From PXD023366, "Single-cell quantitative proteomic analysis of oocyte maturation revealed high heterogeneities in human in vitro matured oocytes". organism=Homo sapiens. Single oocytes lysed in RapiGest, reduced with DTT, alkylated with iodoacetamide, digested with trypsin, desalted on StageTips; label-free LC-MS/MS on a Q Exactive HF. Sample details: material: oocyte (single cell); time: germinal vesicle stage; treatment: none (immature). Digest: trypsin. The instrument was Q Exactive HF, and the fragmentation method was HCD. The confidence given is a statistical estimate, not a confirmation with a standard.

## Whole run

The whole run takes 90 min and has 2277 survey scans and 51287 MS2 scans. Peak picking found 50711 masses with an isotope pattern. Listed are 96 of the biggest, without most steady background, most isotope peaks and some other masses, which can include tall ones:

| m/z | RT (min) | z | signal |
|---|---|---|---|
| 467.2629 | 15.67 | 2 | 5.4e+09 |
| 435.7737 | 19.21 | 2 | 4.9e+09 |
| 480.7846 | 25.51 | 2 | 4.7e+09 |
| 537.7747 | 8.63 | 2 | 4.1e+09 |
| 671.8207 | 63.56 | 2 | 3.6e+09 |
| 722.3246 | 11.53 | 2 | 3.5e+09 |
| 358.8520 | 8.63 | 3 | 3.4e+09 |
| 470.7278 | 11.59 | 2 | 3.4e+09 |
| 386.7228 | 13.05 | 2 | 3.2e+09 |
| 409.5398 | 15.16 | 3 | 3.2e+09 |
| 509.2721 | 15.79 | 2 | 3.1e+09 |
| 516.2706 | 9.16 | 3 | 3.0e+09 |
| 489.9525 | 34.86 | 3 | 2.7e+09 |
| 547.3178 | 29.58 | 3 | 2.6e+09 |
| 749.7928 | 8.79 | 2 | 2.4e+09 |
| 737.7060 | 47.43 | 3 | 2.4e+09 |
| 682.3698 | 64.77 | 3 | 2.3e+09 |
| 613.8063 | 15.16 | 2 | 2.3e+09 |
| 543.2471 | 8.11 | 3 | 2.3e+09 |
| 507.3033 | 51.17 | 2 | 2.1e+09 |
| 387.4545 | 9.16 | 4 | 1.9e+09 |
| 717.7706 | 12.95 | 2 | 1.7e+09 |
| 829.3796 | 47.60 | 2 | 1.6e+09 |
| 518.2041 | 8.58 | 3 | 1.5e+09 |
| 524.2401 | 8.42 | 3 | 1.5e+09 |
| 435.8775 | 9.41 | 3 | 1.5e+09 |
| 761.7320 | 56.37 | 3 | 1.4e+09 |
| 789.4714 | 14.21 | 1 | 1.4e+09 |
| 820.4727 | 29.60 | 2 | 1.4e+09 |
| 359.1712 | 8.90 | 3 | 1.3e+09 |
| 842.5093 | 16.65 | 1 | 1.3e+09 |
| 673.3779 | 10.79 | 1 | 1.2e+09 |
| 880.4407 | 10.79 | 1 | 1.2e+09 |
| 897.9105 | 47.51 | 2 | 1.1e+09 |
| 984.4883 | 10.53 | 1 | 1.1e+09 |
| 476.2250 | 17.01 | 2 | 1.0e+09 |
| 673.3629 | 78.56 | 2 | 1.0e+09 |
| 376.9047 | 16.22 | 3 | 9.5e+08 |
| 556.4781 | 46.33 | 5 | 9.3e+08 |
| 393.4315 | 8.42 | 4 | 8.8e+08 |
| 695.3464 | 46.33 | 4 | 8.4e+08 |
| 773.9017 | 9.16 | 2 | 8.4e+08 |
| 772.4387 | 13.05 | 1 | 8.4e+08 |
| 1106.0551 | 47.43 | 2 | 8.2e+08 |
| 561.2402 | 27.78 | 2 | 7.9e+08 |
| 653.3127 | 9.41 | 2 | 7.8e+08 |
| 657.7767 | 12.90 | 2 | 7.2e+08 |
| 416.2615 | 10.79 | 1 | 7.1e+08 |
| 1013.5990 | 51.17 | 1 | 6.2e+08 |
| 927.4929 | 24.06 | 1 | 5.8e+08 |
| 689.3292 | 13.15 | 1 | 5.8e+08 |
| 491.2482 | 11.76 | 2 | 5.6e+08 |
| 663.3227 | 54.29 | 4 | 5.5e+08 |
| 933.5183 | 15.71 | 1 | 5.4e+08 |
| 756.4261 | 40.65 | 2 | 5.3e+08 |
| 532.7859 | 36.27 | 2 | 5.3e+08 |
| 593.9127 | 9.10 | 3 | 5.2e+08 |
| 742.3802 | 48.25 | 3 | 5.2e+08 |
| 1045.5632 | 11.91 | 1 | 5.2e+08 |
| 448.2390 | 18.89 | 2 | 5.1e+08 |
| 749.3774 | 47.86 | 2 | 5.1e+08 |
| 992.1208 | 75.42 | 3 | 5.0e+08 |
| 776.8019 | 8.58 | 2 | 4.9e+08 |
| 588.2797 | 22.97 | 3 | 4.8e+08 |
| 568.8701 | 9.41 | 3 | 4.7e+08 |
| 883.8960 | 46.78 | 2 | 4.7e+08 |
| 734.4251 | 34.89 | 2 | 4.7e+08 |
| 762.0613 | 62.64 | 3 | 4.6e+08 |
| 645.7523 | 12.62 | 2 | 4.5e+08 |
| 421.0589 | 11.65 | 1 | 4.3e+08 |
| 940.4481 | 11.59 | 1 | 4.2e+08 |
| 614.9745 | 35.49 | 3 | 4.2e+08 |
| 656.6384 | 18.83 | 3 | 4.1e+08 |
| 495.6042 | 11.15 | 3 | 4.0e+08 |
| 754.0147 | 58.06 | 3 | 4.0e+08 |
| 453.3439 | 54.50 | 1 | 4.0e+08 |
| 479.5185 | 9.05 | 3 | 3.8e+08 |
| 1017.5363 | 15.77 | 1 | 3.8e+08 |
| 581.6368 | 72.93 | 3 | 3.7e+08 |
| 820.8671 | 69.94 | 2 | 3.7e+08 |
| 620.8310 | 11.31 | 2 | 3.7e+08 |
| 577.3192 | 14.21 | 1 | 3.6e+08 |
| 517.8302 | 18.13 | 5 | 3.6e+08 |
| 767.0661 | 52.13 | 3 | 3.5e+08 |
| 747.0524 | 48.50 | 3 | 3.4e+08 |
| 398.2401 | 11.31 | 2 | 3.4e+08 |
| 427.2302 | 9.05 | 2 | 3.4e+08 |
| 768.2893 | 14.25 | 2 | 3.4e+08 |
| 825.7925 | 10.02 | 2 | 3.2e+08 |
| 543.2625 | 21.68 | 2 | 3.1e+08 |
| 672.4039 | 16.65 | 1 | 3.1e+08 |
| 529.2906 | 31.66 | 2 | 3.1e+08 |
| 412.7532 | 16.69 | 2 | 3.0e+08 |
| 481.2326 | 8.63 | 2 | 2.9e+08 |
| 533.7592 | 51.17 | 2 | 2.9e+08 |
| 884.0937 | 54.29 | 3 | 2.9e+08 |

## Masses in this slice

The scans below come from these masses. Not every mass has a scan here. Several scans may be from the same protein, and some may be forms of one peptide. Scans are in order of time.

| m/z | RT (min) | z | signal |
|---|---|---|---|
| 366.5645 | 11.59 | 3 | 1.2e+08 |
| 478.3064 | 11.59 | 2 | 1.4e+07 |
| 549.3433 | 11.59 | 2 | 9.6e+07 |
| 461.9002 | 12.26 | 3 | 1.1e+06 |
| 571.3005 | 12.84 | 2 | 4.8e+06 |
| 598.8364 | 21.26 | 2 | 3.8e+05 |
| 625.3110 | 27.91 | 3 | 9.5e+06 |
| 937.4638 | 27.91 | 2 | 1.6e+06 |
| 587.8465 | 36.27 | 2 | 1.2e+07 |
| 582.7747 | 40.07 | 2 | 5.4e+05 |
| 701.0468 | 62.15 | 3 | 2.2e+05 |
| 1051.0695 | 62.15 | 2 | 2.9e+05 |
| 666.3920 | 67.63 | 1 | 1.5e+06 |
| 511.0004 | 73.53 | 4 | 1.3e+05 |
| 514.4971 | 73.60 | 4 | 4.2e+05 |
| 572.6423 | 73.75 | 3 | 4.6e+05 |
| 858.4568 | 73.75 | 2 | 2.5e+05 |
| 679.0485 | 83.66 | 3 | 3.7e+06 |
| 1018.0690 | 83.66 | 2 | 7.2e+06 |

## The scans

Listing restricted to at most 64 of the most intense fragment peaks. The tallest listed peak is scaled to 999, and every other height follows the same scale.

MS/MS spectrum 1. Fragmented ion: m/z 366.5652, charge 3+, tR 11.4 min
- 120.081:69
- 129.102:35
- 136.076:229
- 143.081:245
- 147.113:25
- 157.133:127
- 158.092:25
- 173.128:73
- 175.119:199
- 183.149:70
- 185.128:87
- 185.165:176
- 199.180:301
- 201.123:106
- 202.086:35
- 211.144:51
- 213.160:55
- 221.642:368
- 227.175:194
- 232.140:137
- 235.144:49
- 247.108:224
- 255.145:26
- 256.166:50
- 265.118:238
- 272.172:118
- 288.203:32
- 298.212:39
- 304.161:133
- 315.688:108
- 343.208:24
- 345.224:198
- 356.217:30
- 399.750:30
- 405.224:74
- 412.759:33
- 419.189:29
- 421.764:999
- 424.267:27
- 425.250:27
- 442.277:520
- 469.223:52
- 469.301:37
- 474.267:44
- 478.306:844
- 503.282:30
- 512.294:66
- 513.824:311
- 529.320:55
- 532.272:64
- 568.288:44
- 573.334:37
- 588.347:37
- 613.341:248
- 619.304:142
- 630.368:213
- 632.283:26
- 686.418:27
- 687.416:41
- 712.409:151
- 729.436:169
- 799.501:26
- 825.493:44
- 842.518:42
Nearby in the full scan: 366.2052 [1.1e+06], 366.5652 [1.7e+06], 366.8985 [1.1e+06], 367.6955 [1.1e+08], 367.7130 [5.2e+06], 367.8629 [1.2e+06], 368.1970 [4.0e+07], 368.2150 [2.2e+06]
Rank 1: AALLVTTRPR
Reliability: 99%
From: NACHT, LRR and PYD domains-containing protein 2 (NLRP2, Q9NX02) (or a close relative)
Annotated peaks: {"y1": 175.12, "y2": 272.17, "y4": 529.32, "y5": 630.37, "y5(2+)": 315.69, "y6": 729.44, "y7": 842.52, "y7(2+)": 421.76, "y8(2+)": 478.31, "y9(2+)": 513.82, "b2": 143.08, "b3": 256.17, "y1-17": 158.09, "y2-17": 255.15, "y4-17": 512.29, "y5-17": 613.34, "y6-17": 712.41, "y6-18(2+)": 356.22, "y7-17": 825.49, "y7-18(2+)": 412.76, "y8-18(2+)": 469.30, "int. AL-28": 157.13, "int. VT-28": 173.13, "int. AL": 185.13, "int. LV-28": 185.17, "int. LL-28": 199.18, "int. VT": 201.12, "int. LV": 213.16, "int. LL": 227.18, "int. ALL": 298.21}

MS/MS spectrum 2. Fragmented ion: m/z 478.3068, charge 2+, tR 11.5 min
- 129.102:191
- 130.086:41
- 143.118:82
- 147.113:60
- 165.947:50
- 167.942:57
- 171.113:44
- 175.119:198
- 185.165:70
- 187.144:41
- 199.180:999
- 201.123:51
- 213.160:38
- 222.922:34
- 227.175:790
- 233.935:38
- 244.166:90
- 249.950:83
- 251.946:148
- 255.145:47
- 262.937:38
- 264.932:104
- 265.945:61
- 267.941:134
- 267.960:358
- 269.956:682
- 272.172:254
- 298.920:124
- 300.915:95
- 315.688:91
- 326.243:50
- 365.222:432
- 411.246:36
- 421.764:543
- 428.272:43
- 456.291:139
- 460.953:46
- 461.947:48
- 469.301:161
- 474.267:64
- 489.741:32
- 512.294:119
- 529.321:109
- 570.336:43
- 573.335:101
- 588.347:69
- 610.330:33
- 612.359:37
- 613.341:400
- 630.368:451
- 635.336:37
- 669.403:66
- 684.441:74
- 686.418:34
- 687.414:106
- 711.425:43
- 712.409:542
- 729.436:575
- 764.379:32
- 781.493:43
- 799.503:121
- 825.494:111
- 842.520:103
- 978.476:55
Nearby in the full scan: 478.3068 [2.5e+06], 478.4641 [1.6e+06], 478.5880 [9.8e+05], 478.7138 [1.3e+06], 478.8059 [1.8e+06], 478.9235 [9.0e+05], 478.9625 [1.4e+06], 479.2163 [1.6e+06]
Compared with scan 1, this peptide measures about 142.07 Da lighter. The two peak together, so the shorter may have broken off the longer in the ion source. Recurring here: that scan's y1, y2, y4, y5, y5(2+), y6, y7 and y7(2+).
Rank 1: LLVTTRPR
Reliability: 99%
From: NACHT, LRR and PYD domains-containing protein 2 (NLRP2, Q9NX02) (or a close relative)
Annotated peaks: {"y1": 175.12, "y2": 272.17, "y3": 428.27, "y4": 529.32, "y5": 630.37, "y5(2+)": 315.69, "y6": 729.44, "y6(2+)": 365.22, "y7": 842.52, "y7(2+)": 421.76, "b2": 227.18, "b3": 326.24, "b6": 684.44, "b7": 781.49, "y2-17": 255.15, "y3-17": 411.25, "y4-17": 512.29, "y5-18": 612.36, "y5-17": 613.34, "y6-18": 711.43, "y6-17": 712.41, "y7-17": 825.49, "a2": 199.18, "precursor-18(2+)": 469.30, "int. LV-28": 185.17, "int. VT": 201.12, "int. LV": 213.16}

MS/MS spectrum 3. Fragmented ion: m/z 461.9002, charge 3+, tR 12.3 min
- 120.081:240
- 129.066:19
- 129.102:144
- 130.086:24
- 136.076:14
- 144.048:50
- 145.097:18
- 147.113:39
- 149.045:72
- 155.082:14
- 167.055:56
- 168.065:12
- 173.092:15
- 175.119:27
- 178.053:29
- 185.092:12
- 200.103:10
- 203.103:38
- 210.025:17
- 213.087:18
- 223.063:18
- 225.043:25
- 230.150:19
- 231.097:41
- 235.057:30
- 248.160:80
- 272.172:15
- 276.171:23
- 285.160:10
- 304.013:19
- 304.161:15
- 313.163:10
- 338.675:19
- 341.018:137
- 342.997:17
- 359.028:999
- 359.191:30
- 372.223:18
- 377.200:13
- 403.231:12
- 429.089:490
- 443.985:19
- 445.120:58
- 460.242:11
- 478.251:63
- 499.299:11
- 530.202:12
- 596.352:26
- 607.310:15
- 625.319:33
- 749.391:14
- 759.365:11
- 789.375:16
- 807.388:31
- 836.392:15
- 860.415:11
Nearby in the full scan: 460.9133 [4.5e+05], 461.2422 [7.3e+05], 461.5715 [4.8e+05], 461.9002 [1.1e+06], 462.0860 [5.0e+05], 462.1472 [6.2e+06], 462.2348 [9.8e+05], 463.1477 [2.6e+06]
Rank 1: FKTEAQ[-17.0265]AFTETK
Reliability: 70%
Next best: none of these, probability 30%
From: NACHT, LRR and PYD domains-containing protein 2 (NLRP2, Q9NX02), if the peptide is right
Annotated peaks: {"y1": 147.11, "y2": 248.16, "y3": 377.20, "y4": 478.25, "y5": 625.32, "y5(2+)": 313.16, "y7": 807.39, "b2": 276.17, "b7": 759.37, "y1-18": 129.10, "y1-17": 130.09, "y2-18": 230.15, "y3-18": 359.19, "y4-18": 460.24, "y5-18": 607.31, "y5-18(2+)": 304.16, "y7-18": 789.38, "y8-18": 860.42, "imm(F)": 120.08}

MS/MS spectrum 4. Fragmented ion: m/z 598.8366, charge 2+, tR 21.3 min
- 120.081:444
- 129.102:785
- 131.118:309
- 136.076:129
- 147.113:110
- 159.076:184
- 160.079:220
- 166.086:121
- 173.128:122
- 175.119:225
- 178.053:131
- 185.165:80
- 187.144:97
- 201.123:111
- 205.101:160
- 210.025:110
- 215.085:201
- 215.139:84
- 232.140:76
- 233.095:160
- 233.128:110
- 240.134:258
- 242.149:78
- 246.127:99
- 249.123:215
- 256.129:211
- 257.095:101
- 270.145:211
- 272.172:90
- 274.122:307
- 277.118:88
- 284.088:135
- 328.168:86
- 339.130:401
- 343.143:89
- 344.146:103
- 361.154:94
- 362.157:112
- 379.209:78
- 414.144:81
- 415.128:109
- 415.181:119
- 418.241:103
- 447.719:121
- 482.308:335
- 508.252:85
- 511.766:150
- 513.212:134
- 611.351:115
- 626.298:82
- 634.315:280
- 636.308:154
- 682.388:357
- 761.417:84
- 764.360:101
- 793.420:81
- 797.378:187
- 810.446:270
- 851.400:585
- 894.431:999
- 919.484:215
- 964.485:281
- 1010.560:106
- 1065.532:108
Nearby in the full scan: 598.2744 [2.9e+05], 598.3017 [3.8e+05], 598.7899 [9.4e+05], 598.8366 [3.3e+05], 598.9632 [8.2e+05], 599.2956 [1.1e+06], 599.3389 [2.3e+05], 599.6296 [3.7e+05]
Rank 1: VSSLQAEPLPR
Reliability: 90%
From: Rab3 GTPase-activating protein non-catalytic subunit (RAB3GAP2, Q9H2M9)
Annotated peaks: {"y1": 175.12, "y2": 272.17, "y4": 482.31, "y5": 611.35, "y6": 682.39, "y7": 810.45, "y9": 1010.56, "y7-17": 793.42, "b3-18": 256.13}
Probably mixed in: MTISQQEFGR [z=2] - y2 232.14, b2 233.10, y3 379.21, y4 508.25, y5 636.31, y7 851.40, y8 964.49, y9 1065.53

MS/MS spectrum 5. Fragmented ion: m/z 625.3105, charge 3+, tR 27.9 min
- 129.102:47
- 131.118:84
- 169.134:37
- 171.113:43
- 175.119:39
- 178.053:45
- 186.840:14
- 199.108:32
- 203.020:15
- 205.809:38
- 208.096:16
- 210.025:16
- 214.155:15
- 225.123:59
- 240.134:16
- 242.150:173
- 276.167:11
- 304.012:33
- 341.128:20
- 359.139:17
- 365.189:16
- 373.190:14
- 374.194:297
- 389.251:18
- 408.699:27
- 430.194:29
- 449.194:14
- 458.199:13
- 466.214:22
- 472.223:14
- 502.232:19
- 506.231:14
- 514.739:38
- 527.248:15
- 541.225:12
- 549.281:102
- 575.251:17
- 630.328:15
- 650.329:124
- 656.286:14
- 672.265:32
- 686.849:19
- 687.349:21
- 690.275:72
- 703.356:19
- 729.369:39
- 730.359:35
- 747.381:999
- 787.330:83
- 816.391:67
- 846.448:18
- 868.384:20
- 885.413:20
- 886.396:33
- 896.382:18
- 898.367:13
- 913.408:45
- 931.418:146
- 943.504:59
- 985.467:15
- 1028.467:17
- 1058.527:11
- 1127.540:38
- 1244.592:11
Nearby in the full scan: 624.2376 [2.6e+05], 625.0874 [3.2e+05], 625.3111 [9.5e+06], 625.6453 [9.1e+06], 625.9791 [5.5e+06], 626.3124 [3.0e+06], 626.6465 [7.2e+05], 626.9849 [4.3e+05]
Rank 1: LQMEKGEDPVPTC[+57.0215]LTR
Reliability: 99%
From: NACHT, LRR and PYD domains-containing protein 2 (NLRP2, Q9NX02) (or a close relative)
Annotated peaks: {"y1": 175.12, "y2": 276.17, "y3": 389.25, "y4": 549.28, "y5": 650.33, "y6": 747.38, "y6(2+)": 374.19, "y7": 846.45, "y8": 943.50, "y9": 1058.53, "y11": 1244.59, "y12(2+)": 686.85, "b2": 242.15, "b3": 373.19, "b4": 502.23, "b5": 630.33, "b6": 687.35, "b7": 816.39, "b7(2+)": 408.70, "b8": 931.42, "b8(2+)": 466.21, "b9": 1028.47, "b9(2+)": 514.74, "b10": 1127.54, "y6-18": 729.37, "y6-17": 730.36, "y6-18(2+)": 365.19, "b2-17": 225.12, "b8-18": 913.41, "b9-17(2+)": 506.23, "a2": 214.16, "int. PT-28": 171.11, "int. PT": 199.11, "int. PTC[+57.0215]-18": 341.13, "int. PTC[+57.0215]": 359.14, "int. KGED": 430.19, "int. PTC[+57.0215]L": 472.22}

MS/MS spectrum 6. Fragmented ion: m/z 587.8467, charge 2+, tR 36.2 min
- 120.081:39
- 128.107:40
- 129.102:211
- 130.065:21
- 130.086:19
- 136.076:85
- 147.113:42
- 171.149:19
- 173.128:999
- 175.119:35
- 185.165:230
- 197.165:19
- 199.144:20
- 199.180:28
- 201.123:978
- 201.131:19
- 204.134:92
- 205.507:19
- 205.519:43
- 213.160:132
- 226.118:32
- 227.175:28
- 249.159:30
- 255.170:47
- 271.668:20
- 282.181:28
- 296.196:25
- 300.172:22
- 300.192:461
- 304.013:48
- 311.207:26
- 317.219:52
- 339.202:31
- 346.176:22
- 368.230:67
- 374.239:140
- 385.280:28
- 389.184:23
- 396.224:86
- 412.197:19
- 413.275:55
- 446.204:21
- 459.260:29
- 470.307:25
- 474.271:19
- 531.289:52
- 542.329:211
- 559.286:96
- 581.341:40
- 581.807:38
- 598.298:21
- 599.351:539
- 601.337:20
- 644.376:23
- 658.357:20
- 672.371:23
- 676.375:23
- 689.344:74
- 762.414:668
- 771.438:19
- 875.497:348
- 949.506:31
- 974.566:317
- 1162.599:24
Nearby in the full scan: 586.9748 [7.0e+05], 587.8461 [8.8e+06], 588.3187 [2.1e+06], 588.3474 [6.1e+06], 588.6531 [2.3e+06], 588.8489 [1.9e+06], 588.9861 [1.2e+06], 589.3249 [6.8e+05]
Rank 1: TVVLYGPAGLGK
Reliability: 99%
From: NACHT, LRR and PYD domains-containing protein 2 (NLRP2, Q9NX02)
Annotated peaks: {"y1": 147.11, "y2": 204.13, "y3": 317.22, "y4": 374.24, "y6": 542.33, "y6(2+)": 271.67, "y7": 599.35, "y8": 762.41, "y9": 875.50, "y10": 974.57, "b2": 201.12, "b3": 300.19, "b4": 413.28, "y1-18": 129.10, "y1-17": 130.09, "b3-18": 282.18, "a2": 173.13, "a4": 385.28, "int. VV-28": 171.15, "int. VL-28": 185.17, "int. VV": 199.14, "int. VL": 213.16, "int. GPA": 226.12, "int. PAGL": 339.20, "int. YGPA": 389.18, "int. PAGLG": 396.22, "imm(Y)": 136.08}

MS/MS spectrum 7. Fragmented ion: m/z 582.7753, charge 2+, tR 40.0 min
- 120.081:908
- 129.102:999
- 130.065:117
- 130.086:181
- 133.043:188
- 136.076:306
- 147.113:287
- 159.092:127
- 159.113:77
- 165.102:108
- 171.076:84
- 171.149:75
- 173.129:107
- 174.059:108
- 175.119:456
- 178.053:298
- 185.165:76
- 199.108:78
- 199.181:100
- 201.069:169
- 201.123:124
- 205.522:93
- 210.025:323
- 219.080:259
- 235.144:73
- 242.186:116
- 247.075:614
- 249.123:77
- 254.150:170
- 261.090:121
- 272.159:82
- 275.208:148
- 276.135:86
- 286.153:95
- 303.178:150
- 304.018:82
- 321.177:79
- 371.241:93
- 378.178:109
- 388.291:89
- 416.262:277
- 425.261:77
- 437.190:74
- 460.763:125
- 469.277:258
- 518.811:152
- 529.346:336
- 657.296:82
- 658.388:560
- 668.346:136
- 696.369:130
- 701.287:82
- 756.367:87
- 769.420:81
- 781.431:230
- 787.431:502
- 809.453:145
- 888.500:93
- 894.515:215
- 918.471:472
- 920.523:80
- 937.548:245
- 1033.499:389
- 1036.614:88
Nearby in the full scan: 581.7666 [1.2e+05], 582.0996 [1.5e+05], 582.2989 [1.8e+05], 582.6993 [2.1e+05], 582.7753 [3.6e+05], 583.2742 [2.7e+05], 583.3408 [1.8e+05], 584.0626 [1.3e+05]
Rank 1: MDMEEIIQR
Reliability: 99%
From: Polyadenylate-binding protein-interacting protein 1 (PAIP1, Q9H074)
Annotated peaks: {"y1": 175.12, "y2": 303.18, "y3": 416.26, "y4": 529.35, "y5": 658.39, "y6": 787.43, "y7": 918.47, "y8": 1033.50, "b2": 247.08, "y2-17": 286.15, "y6-18": 769.42, "a2": 219.08}

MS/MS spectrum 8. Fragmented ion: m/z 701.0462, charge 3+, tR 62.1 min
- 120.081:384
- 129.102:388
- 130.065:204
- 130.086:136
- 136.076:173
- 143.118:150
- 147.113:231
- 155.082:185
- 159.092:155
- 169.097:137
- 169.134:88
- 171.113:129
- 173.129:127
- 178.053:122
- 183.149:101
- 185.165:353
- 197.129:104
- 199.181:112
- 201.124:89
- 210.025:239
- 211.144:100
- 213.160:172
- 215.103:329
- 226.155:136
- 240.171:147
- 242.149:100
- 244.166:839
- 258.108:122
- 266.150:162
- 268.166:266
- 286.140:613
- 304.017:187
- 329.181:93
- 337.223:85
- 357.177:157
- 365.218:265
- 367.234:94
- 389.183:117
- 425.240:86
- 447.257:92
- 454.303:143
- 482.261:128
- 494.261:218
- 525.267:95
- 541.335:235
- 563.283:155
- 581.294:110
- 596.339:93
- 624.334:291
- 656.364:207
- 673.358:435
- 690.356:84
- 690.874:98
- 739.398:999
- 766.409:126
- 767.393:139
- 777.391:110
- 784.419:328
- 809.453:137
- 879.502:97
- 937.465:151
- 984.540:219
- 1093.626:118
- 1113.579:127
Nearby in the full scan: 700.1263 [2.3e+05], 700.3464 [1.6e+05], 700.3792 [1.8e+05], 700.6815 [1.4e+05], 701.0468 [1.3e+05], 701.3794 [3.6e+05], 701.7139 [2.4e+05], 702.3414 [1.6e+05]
Rank 1: VDAAPGIPPAVESIQDSPLPK
Reliability: 99%
From: Tubulin-specific chaperone C (TBCC, Q15814)
Annotated peaks: {"y1": 147.11, "y2": 244.17, "y4": 454.30, "y5": 541.34, "y6": 656.36, "y7": 784.42, "y9": 984.54, "y10": 1113.58, "y13(2+)": 690.87, "y14(2+)": 739.40, "b2": 215.10, "b3": 286.14, "b4": 357.18, "b7": 624.33, "y1-18": 129.10, "y1-17": 130.09, "y2-18": 226.16, "y7-18": 766.41, "y7-17": 767.39, "y8-18": 879.50, "a4": 329.18, "a7": 596.34, "int. GI-28": 143.12, "int. PG": 155.08, "int. AP": 169.10, "int. GI": 171.11, "int. SI-28": 173.13, "int. IP-28": 183.15, "int. SI": 201.12, "int. IP": 211.14, "int. IQ": 242.15, "int. DAA": 258.11, "int. PPA": 266.15, "int. PGI": 268.17, "int. PGIP": 365.22, "int. PPAVE": 494.26, "int. PPAVES": 581.29}

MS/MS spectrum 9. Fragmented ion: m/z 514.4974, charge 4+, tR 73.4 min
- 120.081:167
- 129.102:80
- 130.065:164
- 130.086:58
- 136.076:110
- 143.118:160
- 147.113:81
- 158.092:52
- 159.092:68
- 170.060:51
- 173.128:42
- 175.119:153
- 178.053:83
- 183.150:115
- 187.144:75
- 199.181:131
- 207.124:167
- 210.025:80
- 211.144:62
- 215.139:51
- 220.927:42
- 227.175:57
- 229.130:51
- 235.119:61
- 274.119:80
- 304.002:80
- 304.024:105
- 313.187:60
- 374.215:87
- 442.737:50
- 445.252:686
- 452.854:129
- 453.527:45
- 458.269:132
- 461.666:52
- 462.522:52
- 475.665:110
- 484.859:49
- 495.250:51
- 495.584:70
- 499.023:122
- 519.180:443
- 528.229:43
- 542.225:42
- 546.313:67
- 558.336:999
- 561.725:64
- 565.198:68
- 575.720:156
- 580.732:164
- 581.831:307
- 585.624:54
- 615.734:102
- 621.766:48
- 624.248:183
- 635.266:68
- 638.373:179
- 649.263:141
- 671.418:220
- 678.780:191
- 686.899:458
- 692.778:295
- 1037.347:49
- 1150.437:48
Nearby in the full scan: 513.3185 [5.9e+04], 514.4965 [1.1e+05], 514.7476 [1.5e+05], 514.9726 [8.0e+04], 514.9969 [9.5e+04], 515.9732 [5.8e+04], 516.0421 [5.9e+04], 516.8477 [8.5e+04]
Rank 1: DWPELQDDIPHILAQAR plus a calcium ion in place of two protons (+37.947 Da), site not determined
Reliability: 40%
Next best: none of these, probability 60%
From: NACHT, LRR and PYD domains-containing protein 2 (NLRP2, Q9NX02), if the peptide is right
Annotated peaks: {"y1": 175.12, "y3": 374.22, "y4": 445.25, "y5": 558.34, "y6": 671.42, "b8": 1037.35, "b9": 1150.44, "b11(2+)": 692.78, "y1-17": 158.09, "y2-17": 229.13, "a2": 274.12, "int. LAQ": 313.19, "imm(W)": 159.09}

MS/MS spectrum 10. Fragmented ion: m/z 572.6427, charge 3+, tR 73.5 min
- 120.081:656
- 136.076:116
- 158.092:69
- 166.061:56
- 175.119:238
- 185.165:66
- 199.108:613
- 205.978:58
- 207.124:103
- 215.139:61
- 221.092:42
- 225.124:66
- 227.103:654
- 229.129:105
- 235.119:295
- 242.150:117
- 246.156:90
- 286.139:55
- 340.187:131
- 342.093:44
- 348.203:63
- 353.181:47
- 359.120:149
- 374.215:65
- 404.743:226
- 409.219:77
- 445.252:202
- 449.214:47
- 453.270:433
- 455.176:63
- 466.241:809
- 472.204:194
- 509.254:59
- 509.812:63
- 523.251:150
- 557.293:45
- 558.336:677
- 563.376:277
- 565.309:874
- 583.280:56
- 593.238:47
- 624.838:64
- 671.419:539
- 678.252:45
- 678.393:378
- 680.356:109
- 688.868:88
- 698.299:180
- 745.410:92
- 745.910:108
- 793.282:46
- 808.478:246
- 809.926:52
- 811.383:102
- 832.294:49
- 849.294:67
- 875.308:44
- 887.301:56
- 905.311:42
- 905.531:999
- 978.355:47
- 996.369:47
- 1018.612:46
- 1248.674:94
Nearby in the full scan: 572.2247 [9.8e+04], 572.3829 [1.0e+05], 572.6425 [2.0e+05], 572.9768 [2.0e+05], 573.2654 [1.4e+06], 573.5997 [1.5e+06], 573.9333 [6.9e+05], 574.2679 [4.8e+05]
Rank 1: PELQDDIPHILAQAR
Reliability: 99%
From: NACHT, LRR and PYD domains-containing protein 2 (NLRP2, Q9NX02)
Annotated peaks: {"y1": 175.12, "y2": 246.16, "y3": 374.22, "y4": 445.25, "y5": 558.34, "y6": 671.42, "y7": 808.48, "y7(2+)": 404.74, "y8": 905.53, "y8(2+)": 453.27, "y9": 1018.61, "y9(2+)": 509.81, "y11": 1248.67, "y11(2+)": 624.84, "y12(2+)": 688.87, "y13(2+)": 745.41, "y14(2+)": 809.93, "b2": 227.10, "b3": 340.19, "b6": 698.30, "b7": 811.38, "b9(2+)": 523.25, "y1-17": 158.09, "y2-17": 229.13, "y12-17(2+)": 680.36, "a2": 199.11, "int. PH-28": 207.12, "int. PH": 235.12, "int. LQ": 242.15, "int. IPH": 348.20, "int. QDD": 359.12, "int. LQDD": 472.20, "y13(2+) iso1": 745.91}

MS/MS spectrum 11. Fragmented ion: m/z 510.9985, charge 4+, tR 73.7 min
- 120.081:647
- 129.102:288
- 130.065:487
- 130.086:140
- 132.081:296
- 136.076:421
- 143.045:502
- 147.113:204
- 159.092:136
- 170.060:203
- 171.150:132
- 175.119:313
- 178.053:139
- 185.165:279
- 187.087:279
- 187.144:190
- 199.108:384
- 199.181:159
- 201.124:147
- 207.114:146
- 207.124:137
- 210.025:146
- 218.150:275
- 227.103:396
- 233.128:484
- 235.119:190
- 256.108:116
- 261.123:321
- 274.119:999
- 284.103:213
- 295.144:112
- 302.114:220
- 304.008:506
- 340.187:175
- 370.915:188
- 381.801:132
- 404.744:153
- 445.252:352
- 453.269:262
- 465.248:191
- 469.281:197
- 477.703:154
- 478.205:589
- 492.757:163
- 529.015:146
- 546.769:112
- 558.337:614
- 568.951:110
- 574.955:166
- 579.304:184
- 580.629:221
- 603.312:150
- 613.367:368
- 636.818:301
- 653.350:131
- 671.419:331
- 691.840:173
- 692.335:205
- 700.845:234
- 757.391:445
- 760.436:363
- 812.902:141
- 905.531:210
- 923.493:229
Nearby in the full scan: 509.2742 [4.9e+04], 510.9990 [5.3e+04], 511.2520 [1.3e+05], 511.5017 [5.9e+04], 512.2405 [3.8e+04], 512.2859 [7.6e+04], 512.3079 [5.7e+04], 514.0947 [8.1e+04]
Compared with scan 10, this peptide measures about 325.06 Da heavier. Recurring here: that scan's y1, y4, y5, y6, y7(2+), y8 and y8(2+).
Rank 1: DWPELQDDIPHILAQAR + an aluminium ion in place of three protons (+23.958 Da) (site open)
Reliability: 90%
From: NACHT, LRR and PYD domains-containing protein 2 (NLRP2, Q9NX02)
Annotated peaks: {"y1": 175.12, "y4": 445.25, "y5": 558.34, "y6": 671.42, "y7(2+)": 404.74, "y8": 905.53, "y8(2+)": 453.27, "y10(2+)": 579.30, "y11(2+)": 636.82, "y12(2+)": 700.85, "y13(2+)": 757.39, "y15(3+)": 580.63, "b2": 302.11, "y12-18(2+)": 691.84, "y12-17(2+)": 692.34, "y14-18(2+)": 812.90, "b2-18": 284.10, "a2": 274.12, "int. PEL": 340.19, "imm(W)": 159.09}

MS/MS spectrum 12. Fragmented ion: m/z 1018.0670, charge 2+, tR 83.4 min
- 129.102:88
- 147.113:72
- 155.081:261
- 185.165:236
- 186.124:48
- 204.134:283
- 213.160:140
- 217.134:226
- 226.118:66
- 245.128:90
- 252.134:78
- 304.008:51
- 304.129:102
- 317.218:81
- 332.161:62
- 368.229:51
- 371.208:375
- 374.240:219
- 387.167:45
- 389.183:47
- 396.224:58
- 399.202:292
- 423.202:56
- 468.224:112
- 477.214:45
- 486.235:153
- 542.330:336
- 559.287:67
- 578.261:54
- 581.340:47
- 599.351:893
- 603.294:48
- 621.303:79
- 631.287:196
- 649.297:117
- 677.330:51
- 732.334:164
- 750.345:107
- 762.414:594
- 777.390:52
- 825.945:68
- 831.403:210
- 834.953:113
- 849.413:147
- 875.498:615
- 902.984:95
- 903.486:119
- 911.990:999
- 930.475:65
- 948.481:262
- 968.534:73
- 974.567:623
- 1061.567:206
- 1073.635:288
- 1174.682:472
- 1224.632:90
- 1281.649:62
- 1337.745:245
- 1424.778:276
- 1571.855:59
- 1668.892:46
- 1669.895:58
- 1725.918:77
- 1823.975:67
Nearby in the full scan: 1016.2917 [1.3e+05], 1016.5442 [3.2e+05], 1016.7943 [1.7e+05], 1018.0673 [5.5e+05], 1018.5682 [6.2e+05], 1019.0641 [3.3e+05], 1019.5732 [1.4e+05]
Compared with scan 6, this peptide measures about 860.44 Da heavier. Recurring here: that scan's y2, y3, y4, y6, y7, y8, y9 and y10. Moved by the same mass: that scan's b2 to 1061.57 (b10 here).
Rank 1: VLPGPFSYTVVLYGPAGLGK
Reliability: 99%
From: NACHT, LRR and PYD domains-containing protein 2 (NLRP2, Q9NX02)
Annotated peaks: {"y1": 147.11, "y2": 204.13, "y3": 317.22, "y4": 374.24, "y6": 542.33, "y7": 599.35, "y8": 762.41, "y9": 875.50, "y10": 974.57, "y11": 1073.64, "y12": 1174.68, "y13": 1337.75, "y14": 1424.78, "y15": 1571.86, "y16": 1668.89, "y16(2+)": 834.95, "y17": 1725.92, "y18(2+)": 911.99, "y19(2+)": 968.53, "b2": 213.16, "b10": 1061.57, "y1-18": 129.10, "y2-18": 186.12, "y16-18(2+)": 825.95, "y18-18(2+)": 902.98, "a2": 185.17, "int. PG": 155.08, "int. PF-28": 217.13, "int. GPA": 226.12, "int. PF": 245.13, "int. PGP": 252.13, "int. PFS": 332.16, "int. GPFS": 389.18, "int. PAGLG": 396.22, "int. PGPF": 399.20, "int. PGPFS": 486.24, "int. PGPFSY": 649.30, "y18-18(2+) iso1": 903.49, "y16 iso1": 1669.90}

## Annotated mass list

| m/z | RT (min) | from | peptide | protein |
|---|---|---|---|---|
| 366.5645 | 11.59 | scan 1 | AALLVTTRPR | NLRP2 (or a close relative) |
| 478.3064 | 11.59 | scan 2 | LLVTTRPR | NLRP2 (or a close relative) |
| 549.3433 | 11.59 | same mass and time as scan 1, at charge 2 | AALLVTTRPR | NLRP2 (or a close relative) |
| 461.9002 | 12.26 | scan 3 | FKTEAQ[-17.0265]AFTETK (uncertain) | NLRP2, if the peptide is right |
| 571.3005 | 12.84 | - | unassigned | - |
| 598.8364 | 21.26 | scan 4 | VSSLQAEPLPR | RAB3GAP2 |
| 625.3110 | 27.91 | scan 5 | LQMEKGEDPVPTC[+57.0215]LTR | NLRP2 (or a close relative) |
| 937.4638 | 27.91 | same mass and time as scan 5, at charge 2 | LQMEKGEDPVPTC[+57.0215]LTR | NLRP2 (or a close relative) |
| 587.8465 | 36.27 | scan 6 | TVVLYGPAGLGK | NLRP2 |
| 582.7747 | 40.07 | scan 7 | MDMEEIIQR | PAIP1 |
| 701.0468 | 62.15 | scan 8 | VDAAPGIPPAVESIQDSPLPK | TBCC |
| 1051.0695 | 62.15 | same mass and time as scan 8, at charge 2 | VDAAPGIPPAVESIQDSPLPK | TBCC |
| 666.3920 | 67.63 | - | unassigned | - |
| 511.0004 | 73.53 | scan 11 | DWPELQDDIPHILAQAR + an aluminium ion in place of three protons (+23.958 Da) (site open) | NLRP2 |
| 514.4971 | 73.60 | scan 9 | DWPELQDDIPHILAQAR + a calcium ion in place of two protons (+37.947 Da) (site open) (only a guess) | NLRP2, if the peptide is right |
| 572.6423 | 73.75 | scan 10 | PELQDDIPHILAQAR | NLRP2 |
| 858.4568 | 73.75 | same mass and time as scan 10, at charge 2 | PELQDDIPHILAQAR | NLRP2 |
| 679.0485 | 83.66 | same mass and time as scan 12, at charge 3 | VLPGPFSYTVVLYGPAGLGK | NLRP2 |
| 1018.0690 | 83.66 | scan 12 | VLPGPFSYTVVLYGPAGLGK | NLRP2 |

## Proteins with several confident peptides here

- Scans 1, 2, 5, 6, 10, 11 and 12: 7 peptides of NACHT, LRR and PYD domains-containing protein 2 (NLRP2, Q9NX02). These scans cover residues 200-219, 265-281, 330-339 and 410-425 of its 1062 residues. 3 of the peptides could also come from a close relative. Scans 3 and 9 may belong here too.